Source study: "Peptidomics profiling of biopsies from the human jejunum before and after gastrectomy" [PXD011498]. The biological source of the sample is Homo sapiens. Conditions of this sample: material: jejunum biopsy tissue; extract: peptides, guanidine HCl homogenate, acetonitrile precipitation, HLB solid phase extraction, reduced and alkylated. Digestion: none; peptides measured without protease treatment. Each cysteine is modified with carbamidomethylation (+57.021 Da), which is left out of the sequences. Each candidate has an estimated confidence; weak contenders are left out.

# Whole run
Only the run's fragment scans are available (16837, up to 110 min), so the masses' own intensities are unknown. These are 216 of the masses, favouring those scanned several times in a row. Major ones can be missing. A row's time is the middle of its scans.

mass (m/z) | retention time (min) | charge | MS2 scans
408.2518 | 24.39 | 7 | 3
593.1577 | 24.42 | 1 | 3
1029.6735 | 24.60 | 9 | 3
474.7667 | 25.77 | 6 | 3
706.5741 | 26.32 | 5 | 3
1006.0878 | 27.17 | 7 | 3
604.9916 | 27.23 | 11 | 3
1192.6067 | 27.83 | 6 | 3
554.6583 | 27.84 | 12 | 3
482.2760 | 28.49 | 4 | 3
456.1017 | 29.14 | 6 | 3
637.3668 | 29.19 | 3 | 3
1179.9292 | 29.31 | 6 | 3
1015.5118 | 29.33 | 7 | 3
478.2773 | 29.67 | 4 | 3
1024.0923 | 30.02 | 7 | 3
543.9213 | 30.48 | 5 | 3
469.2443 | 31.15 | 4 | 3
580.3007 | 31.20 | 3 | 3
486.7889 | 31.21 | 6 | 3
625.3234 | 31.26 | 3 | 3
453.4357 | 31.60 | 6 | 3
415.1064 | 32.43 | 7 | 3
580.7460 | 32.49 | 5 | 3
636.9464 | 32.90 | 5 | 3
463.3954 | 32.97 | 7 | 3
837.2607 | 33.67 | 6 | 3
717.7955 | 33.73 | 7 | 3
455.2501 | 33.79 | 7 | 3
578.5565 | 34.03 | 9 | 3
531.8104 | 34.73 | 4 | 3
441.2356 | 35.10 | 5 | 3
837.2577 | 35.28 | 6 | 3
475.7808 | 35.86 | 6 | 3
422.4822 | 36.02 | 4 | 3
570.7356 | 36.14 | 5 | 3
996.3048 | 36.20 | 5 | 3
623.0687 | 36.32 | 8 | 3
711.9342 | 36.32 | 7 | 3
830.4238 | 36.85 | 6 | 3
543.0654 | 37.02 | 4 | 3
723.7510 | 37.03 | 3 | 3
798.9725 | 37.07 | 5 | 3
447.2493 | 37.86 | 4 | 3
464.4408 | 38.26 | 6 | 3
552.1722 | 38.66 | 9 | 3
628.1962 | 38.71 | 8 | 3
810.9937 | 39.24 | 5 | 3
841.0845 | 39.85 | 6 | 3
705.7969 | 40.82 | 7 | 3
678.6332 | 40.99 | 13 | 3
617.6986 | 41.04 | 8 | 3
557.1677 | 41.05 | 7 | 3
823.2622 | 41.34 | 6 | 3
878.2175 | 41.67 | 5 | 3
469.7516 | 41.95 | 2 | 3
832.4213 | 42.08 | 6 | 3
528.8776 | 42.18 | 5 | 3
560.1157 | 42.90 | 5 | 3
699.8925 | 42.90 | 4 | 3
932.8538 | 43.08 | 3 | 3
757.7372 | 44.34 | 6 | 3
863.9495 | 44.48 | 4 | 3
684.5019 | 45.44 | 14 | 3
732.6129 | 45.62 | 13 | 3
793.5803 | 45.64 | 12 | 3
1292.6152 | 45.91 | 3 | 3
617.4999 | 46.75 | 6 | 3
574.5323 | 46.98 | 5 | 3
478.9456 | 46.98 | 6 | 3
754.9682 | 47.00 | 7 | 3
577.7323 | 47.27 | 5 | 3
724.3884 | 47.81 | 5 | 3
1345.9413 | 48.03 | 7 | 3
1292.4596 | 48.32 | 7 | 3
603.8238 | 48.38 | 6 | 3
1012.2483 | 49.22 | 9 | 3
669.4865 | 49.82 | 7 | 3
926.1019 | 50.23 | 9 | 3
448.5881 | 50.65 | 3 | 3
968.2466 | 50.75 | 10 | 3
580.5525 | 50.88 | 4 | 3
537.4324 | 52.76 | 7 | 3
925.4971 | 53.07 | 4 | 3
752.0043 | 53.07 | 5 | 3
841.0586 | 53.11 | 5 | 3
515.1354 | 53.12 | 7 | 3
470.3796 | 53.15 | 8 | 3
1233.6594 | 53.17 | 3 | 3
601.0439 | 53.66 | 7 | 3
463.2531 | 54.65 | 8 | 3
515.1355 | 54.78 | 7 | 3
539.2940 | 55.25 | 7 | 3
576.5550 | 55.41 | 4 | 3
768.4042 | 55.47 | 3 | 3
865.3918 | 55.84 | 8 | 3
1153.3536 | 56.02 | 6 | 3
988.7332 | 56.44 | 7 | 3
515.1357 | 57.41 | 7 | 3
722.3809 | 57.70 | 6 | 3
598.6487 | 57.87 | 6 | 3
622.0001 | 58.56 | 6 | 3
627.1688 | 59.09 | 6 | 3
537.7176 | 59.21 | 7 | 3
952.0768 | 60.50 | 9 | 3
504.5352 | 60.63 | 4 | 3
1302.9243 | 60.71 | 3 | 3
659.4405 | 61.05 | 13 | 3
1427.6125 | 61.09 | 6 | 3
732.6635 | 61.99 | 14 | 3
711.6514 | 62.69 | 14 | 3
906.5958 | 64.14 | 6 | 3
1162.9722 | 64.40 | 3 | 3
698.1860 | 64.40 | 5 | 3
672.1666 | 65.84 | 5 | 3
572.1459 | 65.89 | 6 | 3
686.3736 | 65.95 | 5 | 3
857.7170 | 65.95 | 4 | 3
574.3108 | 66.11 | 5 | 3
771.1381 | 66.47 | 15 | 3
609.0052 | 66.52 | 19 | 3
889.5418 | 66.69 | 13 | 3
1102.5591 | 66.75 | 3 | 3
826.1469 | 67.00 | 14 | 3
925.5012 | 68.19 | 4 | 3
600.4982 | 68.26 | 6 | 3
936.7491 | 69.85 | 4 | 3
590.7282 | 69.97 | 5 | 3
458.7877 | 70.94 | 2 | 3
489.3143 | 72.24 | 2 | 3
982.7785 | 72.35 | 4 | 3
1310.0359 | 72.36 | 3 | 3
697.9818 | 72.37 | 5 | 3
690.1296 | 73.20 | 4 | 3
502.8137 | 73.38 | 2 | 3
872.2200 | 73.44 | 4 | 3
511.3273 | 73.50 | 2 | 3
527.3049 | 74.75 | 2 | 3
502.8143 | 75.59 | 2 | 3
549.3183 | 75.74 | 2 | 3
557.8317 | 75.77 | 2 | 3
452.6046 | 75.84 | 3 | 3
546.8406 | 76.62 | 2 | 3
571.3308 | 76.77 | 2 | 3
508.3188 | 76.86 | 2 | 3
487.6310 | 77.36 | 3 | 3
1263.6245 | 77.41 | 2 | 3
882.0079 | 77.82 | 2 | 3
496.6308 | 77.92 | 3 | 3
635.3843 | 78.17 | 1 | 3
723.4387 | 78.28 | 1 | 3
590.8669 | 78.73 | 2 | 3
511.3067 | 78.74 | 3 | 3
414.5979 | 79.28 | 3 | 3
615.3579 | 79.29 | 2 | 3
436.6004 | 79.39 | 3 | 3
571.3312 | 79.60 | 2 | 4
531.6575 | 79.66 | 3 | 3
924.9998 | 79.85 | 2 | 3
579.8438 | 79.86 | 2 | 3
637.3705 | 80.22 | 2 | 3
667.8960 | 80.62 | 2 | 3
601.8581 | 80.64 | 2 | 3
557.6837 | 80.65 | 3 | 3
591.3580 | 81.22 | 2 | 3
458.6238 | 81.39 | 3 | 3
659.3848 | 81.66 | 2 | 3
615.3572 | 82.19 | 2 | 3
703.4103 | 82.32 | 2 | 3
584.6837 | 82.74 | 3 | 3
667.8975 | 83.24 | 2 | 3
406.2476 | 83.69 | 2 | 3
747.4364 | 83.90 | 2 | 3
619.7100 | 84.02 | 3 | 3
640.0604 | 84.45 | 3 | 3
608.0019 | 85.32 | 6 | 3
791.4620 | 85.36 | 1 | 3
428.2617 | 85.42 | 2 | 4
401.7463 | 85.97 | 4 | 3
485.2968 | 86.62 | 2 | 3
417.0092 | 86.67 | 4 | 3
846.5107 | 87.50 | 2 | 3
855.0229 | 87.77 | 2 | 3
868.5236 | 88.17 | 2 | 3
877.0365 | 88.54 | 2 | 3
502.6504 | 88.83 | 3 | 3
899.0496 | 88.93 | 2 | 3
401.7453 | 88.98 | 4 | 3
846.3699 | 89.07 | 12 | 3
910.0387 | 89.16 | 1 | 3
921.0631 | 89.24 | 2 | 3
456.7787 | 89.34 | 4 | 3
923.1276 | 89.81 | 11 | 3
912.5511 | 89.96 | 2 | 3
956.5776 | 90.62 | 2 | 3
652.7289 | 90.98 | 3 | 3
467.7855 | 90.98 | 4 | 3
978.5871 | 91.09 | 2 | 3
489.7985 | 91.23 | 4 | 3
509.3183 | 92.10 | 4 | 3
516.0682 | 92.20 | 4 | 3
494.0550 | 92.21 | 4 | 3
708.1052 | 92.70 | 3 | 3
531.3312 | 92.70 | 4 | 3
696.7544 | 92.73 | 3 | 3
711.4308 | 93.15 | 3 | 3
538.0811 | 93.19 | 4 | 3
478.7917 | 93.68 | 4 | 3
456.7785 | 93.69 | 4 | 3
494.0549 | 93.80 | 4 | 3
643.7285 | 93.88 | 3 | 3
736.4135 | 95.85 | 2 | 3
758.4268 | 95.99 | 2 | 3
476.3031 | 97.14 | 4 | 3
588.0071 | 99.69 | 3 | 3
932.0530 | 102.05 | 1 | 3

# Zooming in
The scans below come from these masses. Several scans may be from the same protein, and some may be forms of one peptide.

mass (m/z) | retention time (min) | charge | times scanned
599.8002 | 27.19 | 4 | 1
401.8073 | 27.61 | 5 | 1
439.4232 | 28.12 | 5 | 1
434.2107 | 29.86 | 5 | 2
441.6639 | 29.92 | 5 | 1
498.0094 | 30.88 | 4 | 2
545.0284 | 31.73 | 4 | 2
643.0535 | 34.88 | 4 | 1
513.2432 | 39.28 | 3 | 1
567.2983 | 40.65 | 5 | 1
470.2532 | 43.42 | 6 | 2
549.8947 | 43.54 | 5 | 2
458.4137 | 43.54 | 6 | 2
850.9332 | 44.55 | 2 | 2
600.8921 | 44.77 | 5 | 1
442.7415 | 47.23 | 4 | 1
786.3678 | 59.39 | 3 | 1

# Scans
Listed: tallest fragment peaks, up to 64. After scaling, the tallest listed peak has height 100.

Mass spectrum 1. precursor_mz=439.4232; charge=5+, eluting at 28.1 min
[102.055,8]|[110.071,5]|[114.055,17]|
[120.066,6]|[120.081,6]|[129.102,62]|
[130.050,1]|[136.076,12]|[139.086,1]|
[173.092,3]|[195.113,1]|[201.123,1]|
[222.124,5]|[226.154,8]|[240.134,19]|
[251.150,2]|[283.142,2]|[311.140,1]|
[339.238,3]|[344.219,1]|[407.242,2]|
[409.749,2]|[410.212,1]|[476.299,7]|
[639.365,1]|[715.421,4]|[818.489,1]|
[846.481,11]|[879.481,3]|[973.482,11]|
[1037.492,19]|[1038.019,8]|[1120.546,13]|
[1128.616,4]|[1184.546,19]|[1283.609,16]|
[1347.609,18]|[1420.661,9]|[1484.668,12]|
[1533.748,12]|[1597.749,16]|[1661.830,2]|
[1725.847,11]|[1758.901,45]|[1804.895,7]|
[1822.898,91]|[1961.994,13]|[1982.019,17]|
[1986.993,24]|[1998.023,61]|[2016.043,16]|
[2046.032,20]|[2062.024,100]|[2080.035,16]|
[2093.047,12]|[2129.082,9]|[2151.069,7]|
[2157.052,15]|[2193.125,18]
Interpreted peaks: y1 120.07 | y10 1184.55 | y11 1347.61 | y12 1484.67 | y13 1597.75 | y14 1725.85 | y15 1822.90 | y17 2080.04 | b1 114.06 | b7 846.48 | b16 1986.99 | y1-H2O 102.06 | y5-H2O++ 311.14 | y9-CH4SO 973.48 | y10-CH4SO 1120.55 | y11-CH4SO 1283.61 | y12-CH4SO 1420.66 | y13-CH4SO 1533.75 | y15-CH4SO 1758.90 | y15-H2O 1804.90 | y17-CH4SO 2016.04 | y17-H2O 2062.02 | a7 818.49 | int(KP) 226.15 | int(LH) 251.15 | int(PKL) 339.24 | int(PKLH) 476.30 | int(PKLHY) 639.37 | imm(H) 110.07 | imm(F) 120.08 | imm(Y) 136.08
First choice: [+42.0106]-AEKPKLHYFNARGRM[+15.9949]EST
Assignment confidence: very strong, 99%
Source protein: Glutathione S-transferase A1 (GSTA1, P08263)

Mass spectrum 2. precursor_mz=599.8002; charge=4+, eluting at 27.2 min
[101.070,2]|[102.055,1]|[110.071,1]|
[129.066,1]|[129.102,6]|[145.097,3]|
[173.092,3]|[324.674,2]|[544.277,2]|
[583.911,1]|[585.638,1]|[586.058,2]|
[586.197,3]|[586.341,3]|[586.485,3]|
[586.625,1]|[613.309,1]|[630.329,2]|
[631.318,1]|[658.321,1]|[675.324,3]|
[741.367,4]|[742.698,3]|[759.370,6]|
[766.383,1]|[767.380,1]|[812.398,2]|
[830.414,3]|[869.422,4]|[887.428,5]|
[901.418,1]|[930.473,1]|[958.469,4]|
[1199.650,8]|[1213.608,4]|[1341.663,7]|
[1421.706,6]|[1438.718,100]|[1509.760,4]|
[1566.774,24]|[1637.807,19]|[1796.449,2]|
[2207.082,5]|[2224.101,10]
Interpreted peaks: y6 675.32 | y8 901.42 | y11 1213.61 | y12 1341.66 | y13 1438.72 | y14 1509.76 | y15 1566.77 | y16 1637.81 | y22 2224.10 | b2 173.09 | b6 544.28 | b7 631.32 | b8 759.37 | b9 830.41 | b10 887.43 | b11 958.47 | y13-NH3 1421.71 | y22-NH3 2207.08 | b7-H2O 613.31 | b8-H2O 741.37 | b9-H2O 812.40 | b10-H2O 869.42 | a2 145.10 | a11 930.47 | int(GA) 129.07 | imm(Q) 101.07 | imm(E) 102.06
First choice: TASRGASQAGAPQGRVPEARPNSM
Assignment confidence: strong, 90%
Source protein: Gelsolin (GSN, P06396)

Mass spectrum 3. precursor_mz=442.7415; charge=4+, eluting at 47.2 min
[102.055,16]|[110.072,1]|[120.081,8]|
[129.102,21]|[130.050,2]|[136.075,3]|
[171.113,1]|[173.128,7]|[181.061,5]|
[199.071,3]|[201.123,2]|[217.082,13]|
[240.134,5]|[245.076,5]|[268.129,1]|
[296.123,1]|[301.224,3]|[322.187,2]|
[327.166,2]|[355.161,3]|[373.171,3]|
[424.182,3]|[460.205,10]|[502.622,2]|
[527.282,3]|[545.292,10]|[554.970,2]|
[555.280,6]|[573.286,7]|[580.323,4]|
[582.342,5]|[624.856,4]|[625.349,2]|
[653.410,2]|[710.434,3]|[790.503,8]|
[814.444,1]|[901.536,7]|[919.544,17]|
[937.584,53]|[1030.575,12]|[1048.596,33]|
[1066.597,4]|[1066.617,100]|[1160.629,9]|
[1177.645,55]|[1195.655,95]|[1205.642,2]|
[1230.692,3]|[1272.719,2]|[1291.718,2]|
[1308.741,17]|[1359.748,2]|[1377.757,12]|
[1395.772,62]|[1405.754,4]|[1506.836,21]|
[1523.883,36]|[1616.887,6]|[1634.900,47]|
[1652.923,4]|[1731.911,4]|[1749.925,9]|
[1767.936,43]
Interpreted peaks: y2 322.19 | y4 582.34 | y5 710.43 | y7 937.58 | y8 1066.62 | y9 1195.66 | y10 1308.74 | y11 1395.77 | y12 1523.88 | y13 1652.92 | b2 245.08 | b3 373.17 | b4 460.21 | b5 573.29 | y8-H2O 1048.60 | y9-H2O 1177.65 | y10-NH3 1291.72 | y11-H2O 1377.76 | y12-NH3 1506.84 | y13-H2O 1634.90 | b3-H2O 355.16 | b5-H2O 555.28 | a2 217.08 | a5 545.29 | precursor 1767.94 | int(SL-CO) 173.13 | int(SL) 201.12 | imm(E) 102.06 | imm(F) 120.08
First choice: DEKSLEEARKIFRF
Assignment confidence: very strong, 99%
Source protein: Glutathione S-transferase A1 (GSTA1, P08263) (or a close relative)

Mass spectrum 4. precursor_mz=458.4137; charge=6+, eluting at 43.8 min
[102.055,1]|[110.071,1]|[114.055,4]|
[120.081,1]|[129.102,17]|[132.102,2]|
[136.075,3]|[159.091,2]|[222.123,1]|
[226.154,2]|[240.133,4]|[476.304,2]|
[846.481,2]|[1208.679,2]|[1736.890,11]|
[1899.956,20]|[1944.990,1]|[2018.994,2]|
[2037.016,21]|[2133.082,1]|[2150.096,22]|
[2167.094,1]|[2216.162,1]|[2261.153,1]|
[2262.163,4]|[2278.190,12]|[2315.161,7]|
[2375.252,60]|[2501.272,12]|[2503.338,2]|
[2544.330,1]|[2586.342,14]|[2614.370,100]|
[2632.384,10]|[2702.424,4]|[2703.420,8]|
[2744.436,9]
Relative to scan 1, the neutral mass is about 552.36 Da heavier. Recurring here: scan 1's b1 and b7. Moved by the same mass: scan 1's y10 to 1736.89 (y14 here), y11 to 1899.96 (y15 here), y12 to 2037.02 (y16 here), y13 to 2150.10 (y17 here), y14 to 2278.19 (y18 here).
Interpreted peaks: y1 132.10 | y14 1736.89 | y15 1899.96 | y16 2037.02 | y17 2150.10 | y18 2278.19 | y19 2375.25 | y20 2503.34 | y21 2632.38 | b1 114.06 | b7 846.48 | b19 2315.16 | b20 2501.27 | y16-H2O 2018.99 | y17-NH3 2133.08 | y18-NH3 2261.15 | int(KP) 226.15 | imm(E) 102.06 | imm(H) 110.07 | imm(F) 120.08 | imm(Y) 136.08 | imm(W) 159.09
First choice: [+42.0106]-AEKPKLHYFNARGRMESTRWLL
Assignment confidence: very strong, 99%
Source protein: Glutathione S-transferase A1 (GSTA1, P08263)

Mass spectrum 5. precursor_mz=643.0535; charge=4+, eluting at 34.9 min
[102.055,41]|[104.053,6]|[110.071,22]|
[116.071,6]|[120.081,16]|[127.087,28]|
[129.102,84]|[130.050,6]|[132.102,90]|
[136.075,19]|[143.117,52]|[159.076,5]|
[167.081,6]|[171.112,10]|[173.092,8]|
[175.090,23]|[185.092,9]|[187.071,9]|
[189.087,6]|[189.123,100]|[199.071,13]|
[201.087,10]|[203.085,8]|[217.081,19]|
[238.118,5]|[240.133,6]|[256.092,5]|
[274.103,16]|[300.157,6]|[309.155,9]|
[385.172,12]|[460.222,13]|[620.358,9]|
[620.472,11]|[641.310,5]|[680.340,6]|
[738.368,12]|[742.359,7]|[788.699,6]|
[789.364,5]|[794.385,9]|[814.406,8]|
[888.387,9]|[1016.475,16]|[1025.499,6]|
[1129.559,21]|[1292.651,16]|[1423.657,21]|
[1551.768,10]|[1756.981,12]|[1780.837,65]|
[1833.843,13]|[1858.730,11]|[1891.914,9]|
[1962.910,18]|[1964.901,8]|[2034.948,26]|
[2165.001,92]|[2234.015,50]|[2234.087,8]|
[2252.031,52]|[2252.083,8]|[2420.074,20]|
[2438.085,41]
Interpreted peaks: y1 132.10 | y2 189.12 | y8 789.36 | b2 203.09 | b4 460.22 | b8 888.39 | b9 1016.48 | b10 1129.56 | b12 1423.66 | b13 1551.77 | b15 1780.84 | b17 1964.90 | b19 2165.00 | b20 2252.03 | b22 2438.09 | y2-H2O 171.11 | y3-H2O 300.16 | y18-H2O 2034.95 | b20-H2O 2234.02 | b22-H2O 2420.07 | a2 175.09 | int(SA) 159.08 | int(PS-H2O) 167.08 | int(AE-CO) 173.09 | int(PS) 185.09 | int(EG) 187.07 | int(ES-CO) 189.09 | int(ES-H2O) 199.07 | int(AE) 201.09 | int(ES) 217.08 | int(SEG-H2O) 256.09 | int(SEG) 274.10 | int(PSAE) 385.17 | imm(E) 102.06 | imm(M) 104.05 | imm(Y) 136.08
First choice: AMKEGNQEKIYMKNDPSAESEGL
Assignment confidence: very strong, 99%
Source protein: Corrinoid adenosyltransferase MMAB (MMAB, Q96EY8)

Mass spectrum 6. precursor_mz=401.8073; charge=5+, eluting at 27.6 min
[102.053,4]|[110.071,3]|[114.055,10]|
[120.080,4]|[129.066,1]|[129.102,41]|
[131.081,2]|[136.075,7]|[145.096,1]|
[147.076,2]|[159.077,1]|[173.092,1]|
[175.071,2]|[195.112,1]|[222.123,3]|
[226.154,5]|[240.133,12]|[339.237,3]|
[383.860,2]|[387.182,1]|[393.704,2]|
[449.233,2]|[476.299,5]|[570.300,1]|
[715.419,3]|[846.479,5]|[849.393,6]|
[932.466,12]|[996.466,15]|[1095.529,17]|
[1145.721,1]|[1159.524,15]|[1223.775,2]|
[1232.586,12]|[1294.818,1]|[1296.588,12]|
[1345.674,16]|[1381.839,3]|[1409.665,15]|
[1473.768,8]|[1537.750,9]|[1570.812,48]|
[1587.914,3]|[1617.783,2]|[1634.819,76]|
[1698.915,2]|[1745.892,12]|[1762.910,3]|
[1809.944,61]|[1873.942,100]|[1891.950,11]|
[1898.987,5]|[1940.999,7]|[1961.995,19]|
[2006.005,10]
Compared with scan 1, the neutral mass is about 188.08 Da lighter. Shared peaks include that scan's b1 and b7. Shifted by that mass: that scan's y10 to 996.47 (y8 here), y11 to 1159.52 (y9 here), y12 to 1296.59 (y10 here), y13 to 1409.67 (y11 here), y14 to 1537.75 (y12 here).
Interpreted peaks: y7 849.39 | y8 996.47 | y9 1159.52 | y9+++ 387.18 | y10 1296.59 | y11 1409.67 | y12 1537.75 | y13 1634.82 | y14 1762.91 | y15 1891.95 | b1 114.06 | b7 846.48 | y8-CH4SO 932.47 | y9-CH4SO 1095.53 | y10-CH4SO 1232.59 | y11-CH4SO 1345.67 | y12-CH4SO 1473.77 | y13-CH4SO 1570.81 | y13-NH3 1617.78 | y14-CH4SO 1698.92 | y14-NH3 1745.89 | y15-H2O 1873.94 | b9-NH3++ 570.30 | int(KP) 226.15 | int(PKL) 339.24 | int(PKLH) 476.30 | imm(E) 102.05 | imm(H) 110.07 | imm(F) 120.08 | imm(Y) 136.08
First choice: [+42.0106]-AEKPKLHYFNARGRM[+15.9949]E
Assignment confidence: very strong, 99%
Source protein: Glutathione S-transferase A1 (GSTA1, P08263)

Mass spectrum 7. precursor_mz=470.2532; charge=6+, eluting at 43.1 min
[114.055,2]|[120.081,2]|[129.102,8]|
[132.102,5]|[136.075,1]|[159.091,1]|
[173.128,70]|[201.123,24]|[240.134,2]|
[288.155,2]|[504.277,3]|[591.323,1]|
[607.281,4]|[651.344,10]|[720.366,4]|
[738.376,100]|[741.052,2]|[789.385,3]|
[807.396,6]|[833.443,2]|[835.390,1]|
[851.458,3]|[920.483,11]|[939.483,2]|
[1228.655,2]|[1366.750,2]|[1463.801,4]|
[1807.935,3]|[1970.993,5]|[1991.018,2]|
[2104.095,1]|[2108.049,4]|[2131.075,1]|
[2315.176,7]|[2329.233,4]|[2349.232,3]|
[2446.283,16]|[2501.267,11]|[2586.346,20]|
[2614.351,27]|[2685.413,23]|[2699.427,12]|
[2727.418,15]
Compared with scan 4, this peptide measures about 71.04 Da heavier. The peaks in common include scan 4's b1, b19 and b20. Moved by the same mass: that scan's y14 to 1807.94 (y15 here), y16 to 2108.05 (y17 here), y18 to 2349.23 (y19 here), y19 to 2446.28 (y20 here).
Interpreted peaks: y15 1807.94 | y17 2108.05 | y18+++ 741.05 | y19 2349.23 | y20 2446.28 | b1 114.06 | b16 1970.99 | b18+++ 720.37 | b19 2315.18 | b20 2501.27 | b21 2614.35 | b22 2727.42 | y11-H2O++ 651.34 | y22-H2O 2685.41 | a21 2586.35 | a22 2699.43 | imm(F) 120.08 | imm(Y) 136.08 | imm(W) 159.09
First choice: [+42.0106]-AEKPKLHYFNARGRMESTRWLLA
Assignment confidence: very strong, 99%
Source protein: Glutathione S-transferase A1 (GSTA1, P08263)

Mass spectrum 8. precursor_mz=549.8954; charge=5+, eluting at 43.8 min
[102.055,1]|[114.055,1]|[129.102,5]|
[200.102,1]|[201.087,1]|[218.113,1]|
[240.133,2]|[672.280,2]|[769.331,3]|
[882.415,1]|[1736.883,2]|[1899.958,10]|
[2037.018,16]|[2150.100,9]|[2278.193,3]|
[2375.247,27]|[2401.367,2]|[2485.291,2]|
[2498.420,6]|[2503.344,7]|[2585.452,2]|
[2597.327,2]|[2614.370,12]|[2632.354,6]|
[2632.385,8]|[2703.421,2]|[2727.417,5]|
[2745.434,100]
Same neutral mass as scan 4, in a different charge state and at about the same time. Recurring here: scan 4's y14, y15, y16, y17, y18, y19, y20 and y21.
Interpreted peaks: y14 1736.88 | y15 1899.96 | y16 2037.02 | y17 2150.10 | y18 2278.19 | y19 2375.25 | y20 2503.34 | y21 2632.39 | b1 114.06 | b21-NH3 2597.33 | precursor 2745.43 | imm(E) 102.06
First choice: [+42.0106]-AEKPKLHYFNARGRMESTRWLL
Assignment confidence: strong, 90%
Source protein: Glutathione S-transferase A1 (GSTA1, P08263)

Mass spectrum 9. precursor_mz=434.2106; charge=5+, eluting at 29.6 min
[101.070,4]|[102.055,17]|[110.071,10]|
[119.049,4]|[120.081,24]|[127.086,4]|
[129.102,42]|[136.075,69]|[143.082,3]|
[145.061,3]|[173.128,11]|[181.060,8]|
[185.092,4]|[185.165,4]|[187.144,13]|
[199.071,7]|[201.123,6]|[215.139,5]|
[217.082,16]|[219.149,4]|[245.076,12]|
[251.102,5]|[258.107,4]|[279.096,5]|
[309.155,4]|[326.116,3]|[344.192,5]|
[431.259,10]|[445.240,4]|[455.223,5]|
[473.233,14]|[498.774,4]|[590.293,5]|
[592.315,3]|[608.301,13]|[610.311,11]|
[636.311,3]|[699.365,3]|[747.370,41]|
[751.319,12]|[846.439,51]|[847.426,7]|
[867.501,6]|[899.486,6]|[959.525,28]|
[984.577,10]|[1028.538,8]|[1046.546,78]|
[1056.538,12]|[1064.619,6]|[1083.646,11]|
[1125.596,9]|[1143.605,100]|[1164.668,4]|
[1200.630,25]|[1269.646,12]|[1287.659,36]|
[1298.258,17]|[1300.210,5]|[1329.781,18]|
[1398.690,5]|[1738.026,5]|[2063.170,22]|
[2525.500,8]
Interpreted peaks: y2 326.12 | y4 610.31 | y5 747.37 | y6 846.44 | y7 959.53 | y8 1046.55 | y9 1143.61 | y10 1200.63 | y11 1287.66 | b3 344.19 | b4 473.23 | b6 751.32 | y8-H2O 1028.54 | y9-H2O 1125.60 | y11-H2O 1269.65 | y12-H2O 1398.69 | b4-H2O 455.22 | a4 445.24 | int(SG) 145.06 | int(SI-CO) 173.13 | int(PS) 185.09 | int(ES-H2O) 199.07 | int(SI) 201.12 | int(ES) 217.08 | int(DE) 245.08 | int(YD-CO) 251.10 | int(QE) 258.11 | int(YD) 279.10 | imm(Q) 101.07 | imm(E) 102.06 | imm(H) 110.07 | imm(F) 120.08 | imm(Y) 136.08
First choice: SKQEYDESGPSIVHRKCF
Assignment confidence: strong, 95%
Source protein: Actin, cytoplasmic 1 (ACTB, P60709) (or a close relative)

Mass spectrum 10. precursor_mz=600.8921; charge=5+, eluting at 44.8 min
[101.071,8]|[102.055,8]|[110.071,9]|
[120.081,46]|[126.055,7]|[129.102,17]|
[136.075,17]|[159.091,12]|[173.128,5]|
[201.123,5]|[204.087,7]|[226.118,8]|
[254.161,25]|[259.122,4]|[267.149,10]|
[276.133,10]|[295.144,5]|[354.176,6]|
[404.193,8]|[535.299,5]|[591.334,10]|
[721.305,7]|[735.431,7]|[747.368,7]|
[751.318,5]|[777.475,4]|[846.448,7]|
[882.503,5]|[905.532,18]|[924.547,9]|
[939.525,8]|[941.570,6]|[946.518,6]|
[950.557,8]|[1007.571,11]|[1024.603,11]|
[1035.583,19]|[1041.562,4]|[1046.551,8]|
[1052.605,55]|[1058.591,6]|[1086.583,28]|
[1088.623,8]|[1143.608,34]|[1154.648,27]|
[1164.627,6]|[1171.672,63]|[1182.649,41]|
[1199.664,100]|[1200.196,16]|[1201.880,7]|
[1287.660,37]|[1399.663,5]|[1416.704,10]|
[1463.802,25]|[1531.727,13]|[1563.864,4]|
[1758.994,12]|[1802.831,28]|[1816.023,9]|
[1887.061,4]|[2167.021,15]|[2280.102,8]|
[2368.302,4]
Relative to scan 9, the neutral mass is about 833.41 Da heavier. The peaks in common include scan 9's y5, y8, y9 and y11.
Interpreted peaks: y5 747.37 | y8 1046.55 | y9 1143.61 | y11 1287.66 | y12 1416.70 | y13 1531.73 | y18 2167.02 | y19 2280.10 | b2 276.13 | b3 404.19 | b5 721.31 | imm(Q) 101.07 | imm(E) 102.06 | imm(H) 110.07 | imm(F) 120.08 | imm(Y) 136.08 | imm(W) 159.09
First choice: FQQMWISKQEYDESGPSIVHRKCF
Assignment confidence: strong, 90%
Source protein: Actin, cytoplasmic 1 (ACTB, P60709) (or a close relative)

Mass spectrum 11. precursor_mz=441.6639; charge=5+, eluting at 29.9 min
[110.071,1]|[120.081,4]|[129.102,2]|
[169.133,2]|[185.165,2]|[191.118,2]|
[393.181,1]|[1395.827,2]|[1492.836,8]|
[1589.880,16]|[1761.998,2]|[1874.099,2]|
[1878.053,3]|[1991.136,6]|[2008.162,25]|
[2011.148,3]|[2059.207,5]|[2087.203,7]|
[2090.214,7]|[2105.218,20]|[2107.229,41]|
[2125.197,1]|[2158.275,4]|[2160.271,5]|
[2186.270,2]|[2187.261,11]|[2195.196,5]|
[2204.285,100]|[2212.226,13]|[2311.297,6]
Interpreted peaks: y17 2008.16 | y18 2107.23 | b18 2087.20 | y16-NH3 1878.05 | y17-NH3 1991.14 | y18-NH3 2090.21 | a2 169.13 | a18 2059.21 | precursor 2204.29
First choice: PVLSRPRPWRGNTLKRTAV
Assignment confidence: weak, 60%
Source protein: ATP-binding cassette sub-family D member 1 (ABCD1, P33897), if the peptide is right
Likely also present: AFLVSNHRPPQPLKGRKVRASFH (6+), giving y12 1395.83 | y16 1874.10 | y17 2011.15 | y18 2125.20 | y19 2212.23 | y20 2311.30

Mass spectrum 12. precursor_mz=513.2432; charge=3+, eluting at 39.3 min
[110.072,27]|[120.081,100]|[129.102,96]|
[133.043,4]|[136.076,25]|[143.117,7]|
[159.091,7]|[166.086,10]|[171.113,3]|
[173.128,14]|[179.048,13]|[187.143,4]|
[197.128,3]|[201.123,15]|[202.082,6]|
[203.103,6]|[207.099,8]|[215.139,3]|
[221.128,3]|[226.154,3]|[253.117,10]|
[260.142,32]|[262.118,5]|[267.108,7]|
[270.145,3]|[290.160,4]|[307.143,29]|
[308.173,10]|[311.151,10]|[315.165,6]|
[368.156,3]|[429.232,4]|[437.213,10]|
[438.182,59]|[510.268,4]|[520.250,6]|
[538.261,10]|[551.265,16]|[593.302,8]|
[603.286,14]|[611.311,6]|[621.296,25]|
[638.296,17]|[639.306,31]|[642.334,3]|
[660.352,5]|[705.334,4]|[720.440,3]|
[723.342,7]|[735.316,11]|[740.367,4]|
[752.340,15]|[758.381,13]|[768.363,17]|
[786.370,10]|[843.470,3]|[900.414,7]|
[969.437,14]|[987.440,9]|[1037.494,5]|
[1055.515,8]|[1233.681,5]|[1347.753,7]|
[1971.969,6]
Interpreted peaks: y1 179.05 | y2 307.14 | y3 438.18 | y4 551.27 | y5 638.30 | y6 752.34 | b2 171.11 | b3 308.17 | b4 437.21 | b5 538.26 | b6 639.31 | b7 786.37 | b8 900.41 | b9 987.44 | y6-NH3 735.32 | y6-NH3++ 368.16 | b3-H2O 290.16 | b5-H2O 520.25 | b6-H2O 621.30 | b6-H2O++ 311.15 | b7-H2O 768.36 | b9-H2O 969.44 | a2 143.12 | a5 510.27 | a6 611.31 | a7 758.38 | int(SI-CO) 173.13 | int(SI) 201.12 | int(NS) 202.08 | int(TT) 203.10 | int(MK) 260.14 | int(FN) 262.12 | int(HE) 267.11 | int(NSI) 315.17 | imm(H) 110.07 | imm(F) 120.08 | imm(C(cam)) 133.04
First choice: GIHETTFNSIMKC
Assignment confidence: very strong, 99%
Source protein: Actin, cytoplasmic 1 (ACTB, P60709) (or a close relative)

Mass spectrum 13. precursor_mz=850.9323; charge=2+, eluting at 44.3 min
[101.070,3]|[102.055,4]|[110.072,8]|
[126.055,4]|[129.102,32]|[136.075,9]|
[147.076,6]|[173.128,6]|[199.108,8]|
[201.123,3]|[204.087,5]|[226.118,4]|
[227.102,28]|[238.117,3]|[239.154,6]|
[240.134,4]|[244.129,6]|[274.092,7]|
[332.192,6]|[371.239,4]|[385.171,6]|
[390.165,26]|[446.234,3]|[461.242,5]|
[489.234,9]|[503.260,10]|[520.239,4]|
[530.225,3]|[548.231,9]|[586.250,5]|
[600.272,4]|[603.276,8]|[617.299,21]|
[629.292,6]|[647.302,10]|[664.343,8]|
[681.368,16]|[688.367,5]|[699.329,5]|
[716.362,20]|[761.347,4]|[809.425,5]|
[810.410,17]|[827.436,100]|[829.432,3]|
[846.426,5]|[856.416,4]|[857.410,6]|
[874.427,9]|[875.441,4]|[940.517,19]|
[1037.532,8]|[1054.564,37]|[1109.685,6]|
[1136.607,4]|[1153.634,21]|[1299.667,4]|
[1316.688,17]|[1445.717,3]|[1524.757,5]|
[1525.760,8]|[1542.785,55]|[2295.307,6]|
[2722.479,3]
Interpreted peaks: y1 147.08 | y3 332.19 | y4 446.23 | y5 503.26 | y6 617.30 | y8 827.44 | y9 940.52 | y10 1054.56 | y11 1153.63 | y12 1316.69 | y14 1542.79 | b4 385.17 | b5 548.23 | b6 647.30 | b7 761.35 | b8 874.43 | y6-NH3 600.27 | y8-NH3 810.41 | y10-NH3 1037.53 | y11-NH3 1136.61 | y12-NH3 1299.67 | y14-NH3 1525.76 | b3-H2O 238.12 | b5-H2O 530.23 | b6-H2O 629.29 | b8-H2O 856.42 | b8-NH3 857.41 | a5 520.24 | int(PE-CO) 199.11 | int(PE) 227.10 | int(PEY) 390.17 | int(PEYV) 489.23 | int(PEYVN) 603.28 | int(PEYVNL) 716.36 | imm(Q) 101.07 | imm(E) 102.06 | imm(Y) 136.08
First choice: ASPEYVNLPINGNGKQ
Assignment confidence: very strong, 99%
Source protein: Glutathione S-transferase P (GSTP1, P09211)

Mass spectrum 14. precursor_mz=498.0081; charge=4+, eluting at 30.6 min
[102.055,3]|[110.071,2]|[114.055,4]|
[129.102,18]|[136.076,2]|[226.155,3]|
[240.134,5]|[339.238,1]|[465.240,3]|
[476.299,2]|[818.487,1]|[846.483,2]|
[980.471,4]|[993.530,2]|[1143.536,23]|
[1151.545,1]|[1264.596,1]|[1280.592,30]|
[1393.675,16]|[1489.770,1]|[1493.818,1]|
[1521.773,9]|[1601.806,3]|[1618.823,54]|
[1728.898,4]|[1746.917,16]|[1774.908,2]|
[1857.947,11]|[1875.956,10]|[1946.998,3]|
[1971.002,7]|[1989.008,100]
Compared with scan 6, the neutral mass is about 16.00 Da lighter. The peaks in common include that scan's b1 and b7. Shifted by that mass: that scan's y8 to 980.47, y9 to 1143.54, y10 to 1280.59, y11 to 1393.68, y12 to 1521.77.
Interpreted peaks: y8 980.47 | y9 1143.54 | y10 1280.59 | y11 1393.68 | y12 1521.77 | y13 1618.82 | y14 1746.92 | y15 1875.96 | b1 114.06 | b7 846.48 | y13-NH3 1601.81 | y14-H2O 1728.90 | y15-H2O 1857.95 | a7 818.49 | precursor 1989.01 | int(KP) 226.16 | int(PKL) 339.24 | int(PKLH) 476.30 | imm(E) 102.06 | imm(H) 110.07 | imm(Y) 136.08
First choice: [+42.0106]-AEKPKLHYFNARGRME
Assignment confidence: very strong, 99%
Source protein: Glutathione S-transferase A1 (GSTA1, P08263)

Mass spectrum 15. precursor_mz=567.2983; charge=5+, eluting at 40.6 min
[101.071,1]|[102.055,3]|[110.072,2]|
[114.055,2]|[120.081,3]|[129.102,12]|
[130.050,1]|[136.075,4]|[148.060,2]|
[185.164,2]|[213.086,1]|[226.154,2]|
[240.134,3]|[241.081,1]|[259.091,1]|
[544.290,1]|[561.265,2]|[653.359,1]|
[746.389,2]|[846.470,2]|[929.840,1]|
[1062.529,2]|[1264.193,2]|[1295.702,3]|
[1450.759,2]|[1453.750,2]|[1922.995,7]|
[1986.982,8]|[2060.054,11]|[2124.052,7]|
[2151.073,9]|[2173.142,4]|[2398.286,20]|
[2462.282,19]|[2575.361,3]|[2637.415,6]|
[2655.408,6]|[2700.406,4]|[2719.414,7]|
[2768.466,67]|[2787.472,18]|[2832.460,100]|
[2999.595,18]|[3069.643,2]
Relative to scan 7, this peptide measures about 15.98 Da heavier. The peaks in common include scan 7's b1. Shifted by that mass: scan 7's b16 to 1986.98, y17 to 2124.05, y20 to 2462.28.
Interpreted peaks: y12++ 746.39 | y17 2124.05 | y17++ 1062.53 | y20 2462.28 | y21++ 1295.70 | y22 2719.41 | b1 114.06 | b7 846.47 | b16 1986.98 | y16-CH4SO 1923.00 | y17-CH4SO 2060.05 | y18-CH4SO 2173.14 | y20-CH4SO 2398.29 | y22-CH4SO 2655.41 | precursor 2832.46 | imm(E) 102.06 | imm(H) 110.07 | imm(F) 120.08 | imm(Y) 136.08
First choice: [+42.0106]-AEKPKLHYFNARGRM[+15.9949]ESTRWLLA
Assignment confidence: strong, 85%
Source protein: Glutathione S-transferase A1 (GSTA1, P08263)

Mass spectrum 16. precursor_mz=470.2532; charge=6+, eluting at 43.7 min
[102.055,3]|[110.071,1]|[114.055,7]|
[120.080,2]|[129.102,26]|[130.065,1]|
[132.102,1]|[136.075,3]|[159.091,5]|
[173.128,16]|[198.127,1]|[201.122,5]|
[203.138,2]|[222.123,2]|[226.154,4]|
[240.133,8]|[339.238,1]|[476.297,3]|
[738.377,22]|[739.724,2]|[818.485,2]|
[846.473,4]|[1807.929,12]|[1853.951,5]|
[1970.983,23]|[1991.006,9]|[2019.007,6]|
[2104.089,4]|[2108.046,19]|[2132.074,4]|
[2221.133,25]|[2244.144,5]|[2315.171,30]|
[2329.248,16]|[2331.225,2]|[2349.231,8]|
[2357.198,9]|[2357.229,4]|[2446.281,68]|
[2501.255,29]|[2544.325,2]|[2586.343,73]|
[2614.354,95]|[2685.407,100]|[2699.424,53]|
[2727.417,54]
The same precursor as scan 7. Recurring here: that scan's b19, b20, b21, b22, y15, y17, y19 and y20.
Interpreted peaks: y2 203.14 | y15 1807.93 | y17 2108.05 | y18 2221.13 | y19 2349.23 | y20 2446.28 | b1 114.06 | b7 846.47 | b16 1970.98 | b19 2315.17 | b20 2501.26 | b21 2614.35 | b22 2727.42 | y19-H2O 2331.23 | y22-H2O 2685.41 | a7 818.49 | a21 2586.34 | a22 2699.42 | int(KP) 226.15 | int(PKL) 339.24 | int(PKLH) 476.30 | imm(E) 102.06 | imm(H) 110.07 | imm(F) 120.08 | imm(Y) 136.08 | imm(W) 159.09
First choice: [+42.0106]-AEKPKLHYFNARGRMESTRWLLA
Assignment confidence: very strong, 99%
Source protein: Glutathione S-transferase A1 (GSTA1, P08263)

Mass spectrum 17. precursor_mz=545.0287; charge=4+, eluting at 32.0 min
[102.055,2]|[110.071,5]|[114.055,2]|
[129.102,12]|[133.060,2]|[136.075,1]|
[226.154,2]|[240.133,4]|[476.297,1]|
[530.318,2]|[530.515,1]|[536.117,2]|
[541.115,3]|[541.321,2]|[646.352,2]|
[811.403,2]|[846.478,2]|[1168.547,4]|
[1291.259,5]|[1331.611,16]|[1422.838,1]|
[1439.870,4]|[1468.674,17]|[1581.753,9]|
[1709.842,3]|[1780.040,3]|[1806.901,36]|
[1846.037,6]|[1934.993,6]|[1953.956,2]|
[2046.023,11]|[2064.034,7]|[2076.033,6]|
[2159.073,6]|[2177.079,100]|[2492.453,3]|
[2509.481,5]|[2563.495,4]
Compared with scan 1, the neutral mass is about 15.99 Da lighter. Shared peaks include that scan's b1 and b7. Moved by the same mass: scan 1's y10 to 1168.55, y11 to 1331.61, y12 to 1468.67, y13 to 1581.75, y14 to 1709.84.
Interpreted peaks: y10 1168.55 | y11 1331.61 | y12 1468.67 | y13 1581.75 | y14 1709.84 | y15 1806.90 | y16 1934.99 | y17 2064.03 | b1 114.06 | b7 846.48 | y1-H2O 102.06 | y17-H2O 2046.02 | b16-NH3 1953.96 | precursor 2177.08 | int(KP) 226.15 | int(PKLH) 476.30 | imm(H) 110.07 | imm(Y) 136.08
First choice: [+42.0106]-AEKPKLHYFNARGRMEST
Assignment confidence: strong, 90%
Source protein: Glutathione S-transferase A1 (GSTA1, P08263)

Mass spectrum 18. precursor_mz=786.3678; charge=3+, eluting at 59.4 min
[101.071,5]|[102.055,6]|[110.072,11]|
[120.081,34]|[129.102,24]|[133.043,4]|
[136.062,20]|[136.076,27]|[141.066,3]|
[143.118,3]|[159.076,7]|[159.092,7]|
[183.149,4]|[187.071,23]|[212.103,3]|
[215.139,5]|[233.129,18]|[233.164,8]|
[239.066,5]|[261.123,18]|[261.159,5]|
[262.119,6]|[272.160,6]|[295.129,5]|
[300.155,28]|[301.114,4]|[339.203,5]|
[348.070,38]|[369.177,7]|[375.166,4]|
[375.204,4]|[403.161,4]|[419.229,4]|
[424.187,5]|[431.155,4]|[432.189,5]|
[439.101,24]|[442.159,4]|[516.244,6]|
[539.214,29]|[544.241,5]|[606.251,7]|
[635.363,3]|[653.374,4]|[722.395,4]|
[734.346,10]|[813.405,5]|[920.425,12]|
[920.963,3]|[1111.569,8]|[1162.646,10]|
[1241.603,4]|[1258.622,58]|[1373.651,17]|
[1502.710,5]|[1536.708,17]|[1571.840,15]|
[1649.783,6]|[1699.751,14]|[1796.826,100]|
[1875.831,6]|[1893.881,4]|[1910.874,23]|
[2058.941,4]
Interpreted peaks: y2 295.13 | y3 432.19 | y5 606.25 | y6 734.35 | y7 920.43 | y10 1258.62 | y11 1373.65 | y12 1536.71 | y14 1796.83 | y15 1910.87 | b2 187.07 | b3 300.16 | y10-NH3 1241.60 | b5-NH3 544.24 | a2 159.08 | a3 272.16 | int(NP) 212.10 | int(PY-CO) 233.13 | int(LF-CO) 233.16 | int(PY) 261.12 | int(LF) 261.16 | int(FN) 262.12 | int(PLQ) 339.20 | int(NPY) 375.17 | int(LFN) 375.20 | int(PYY) 424.19 | int(YYD) 442.16 | int(PYYD) 539.21 | int(PLQWK) 653.37 | imm(Q) 101.07 | imm(E) 102.06 | imm(H) 110.07 | imm(F) 120.08 | imm(Y) 136.08 | imm(W) 159.09
First choice: GELFNPYYDPLQWKSSHFE
Assignment confidence: very strong, 99%
Source protein: Secretogranin-1 (CHGB, P05060)

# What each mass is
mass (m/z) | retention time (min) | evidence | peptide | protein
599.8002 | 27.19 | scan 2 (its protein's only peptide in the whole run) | TASRGASQAGAPQGRVPEARPNSM | GSN (rests on one peptide)
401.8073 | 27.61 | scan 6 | [+42.0106]-AEKPKLHYFNARGRM[+15.9949]E | GSTA1
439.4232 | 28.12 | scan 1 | [+42.0106]-AEKPKLHYFNARGRM[+15.9949]EST | GSTA1
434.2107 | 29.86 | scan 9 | SKQEYDESGPSIVHRKCF | ACTB (or a close relative)
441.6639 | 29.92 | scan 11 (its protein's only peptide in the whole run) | PVLSRPRPWRGNTLKRTAV (uncertain) | ABCD1, if the peptide is right (rests on one peptide)
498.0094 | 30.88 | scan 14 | [+42.0106]-AEKPKLHYFNARGRME | GSTA1
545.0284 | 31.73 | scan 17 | [+42.0106]-AEKPKLHYFNARGRMEST | GSTA1
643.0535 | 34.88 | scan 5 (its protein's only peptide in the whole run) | AMKEGNQEKIYMKNDPSAESEGL | MMAB (rests on one peptide)
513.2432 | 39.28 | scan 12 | GIHETTFNSIMKC | ACTB (or a close relative)
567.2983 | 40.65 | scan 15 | [+42.0106]-AEKPKLHYFNARGRM[+15.9949]ESTRWLLA | GSTA1
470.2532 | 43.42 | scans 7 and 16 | [+42.0106]-AEKPKLHYFNARGRMESTRWLLA | GSTA1
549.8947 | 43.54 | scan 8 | [+42.0106]-AEKPKLHYFNARGRMESTRWLL | GSTA1
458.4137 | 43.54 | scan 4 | [+42.0106]-AEKPKLHYFNARGRMESTRWLL | GSTA1
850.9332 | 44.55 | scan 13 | ASPEYVNLPINGNGKQ | GSTP1
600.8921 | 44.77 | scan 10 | FQQMWISKQEYDESGPSIVHRKCF | ACTB (or a close relative)
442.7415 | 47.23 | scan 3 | DEKSLEEARKIFRF | GSTA1 (or a close relative)
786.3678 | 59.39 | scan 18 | GELFNPYYDPLQWKSSHFE | CHGB

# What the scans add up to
- Scans 1, 3, 4, 6, 7, 8, 14, 15, 16 and 17: 5 peptides of Glutathione S-transferase A1 (GSTA1, P08263). These scans cover residues 2-24 and 209-222 of its 222 residues. 1 of the peptides could also come from a close relative.
- Scans 9, 10 and 12: 3 peptides of Actin, cytoplasmic 1 (ACTB, P60709). These scans cover residues 273-285 and 352-375 of its 375 residues. Each could also come from a close relative.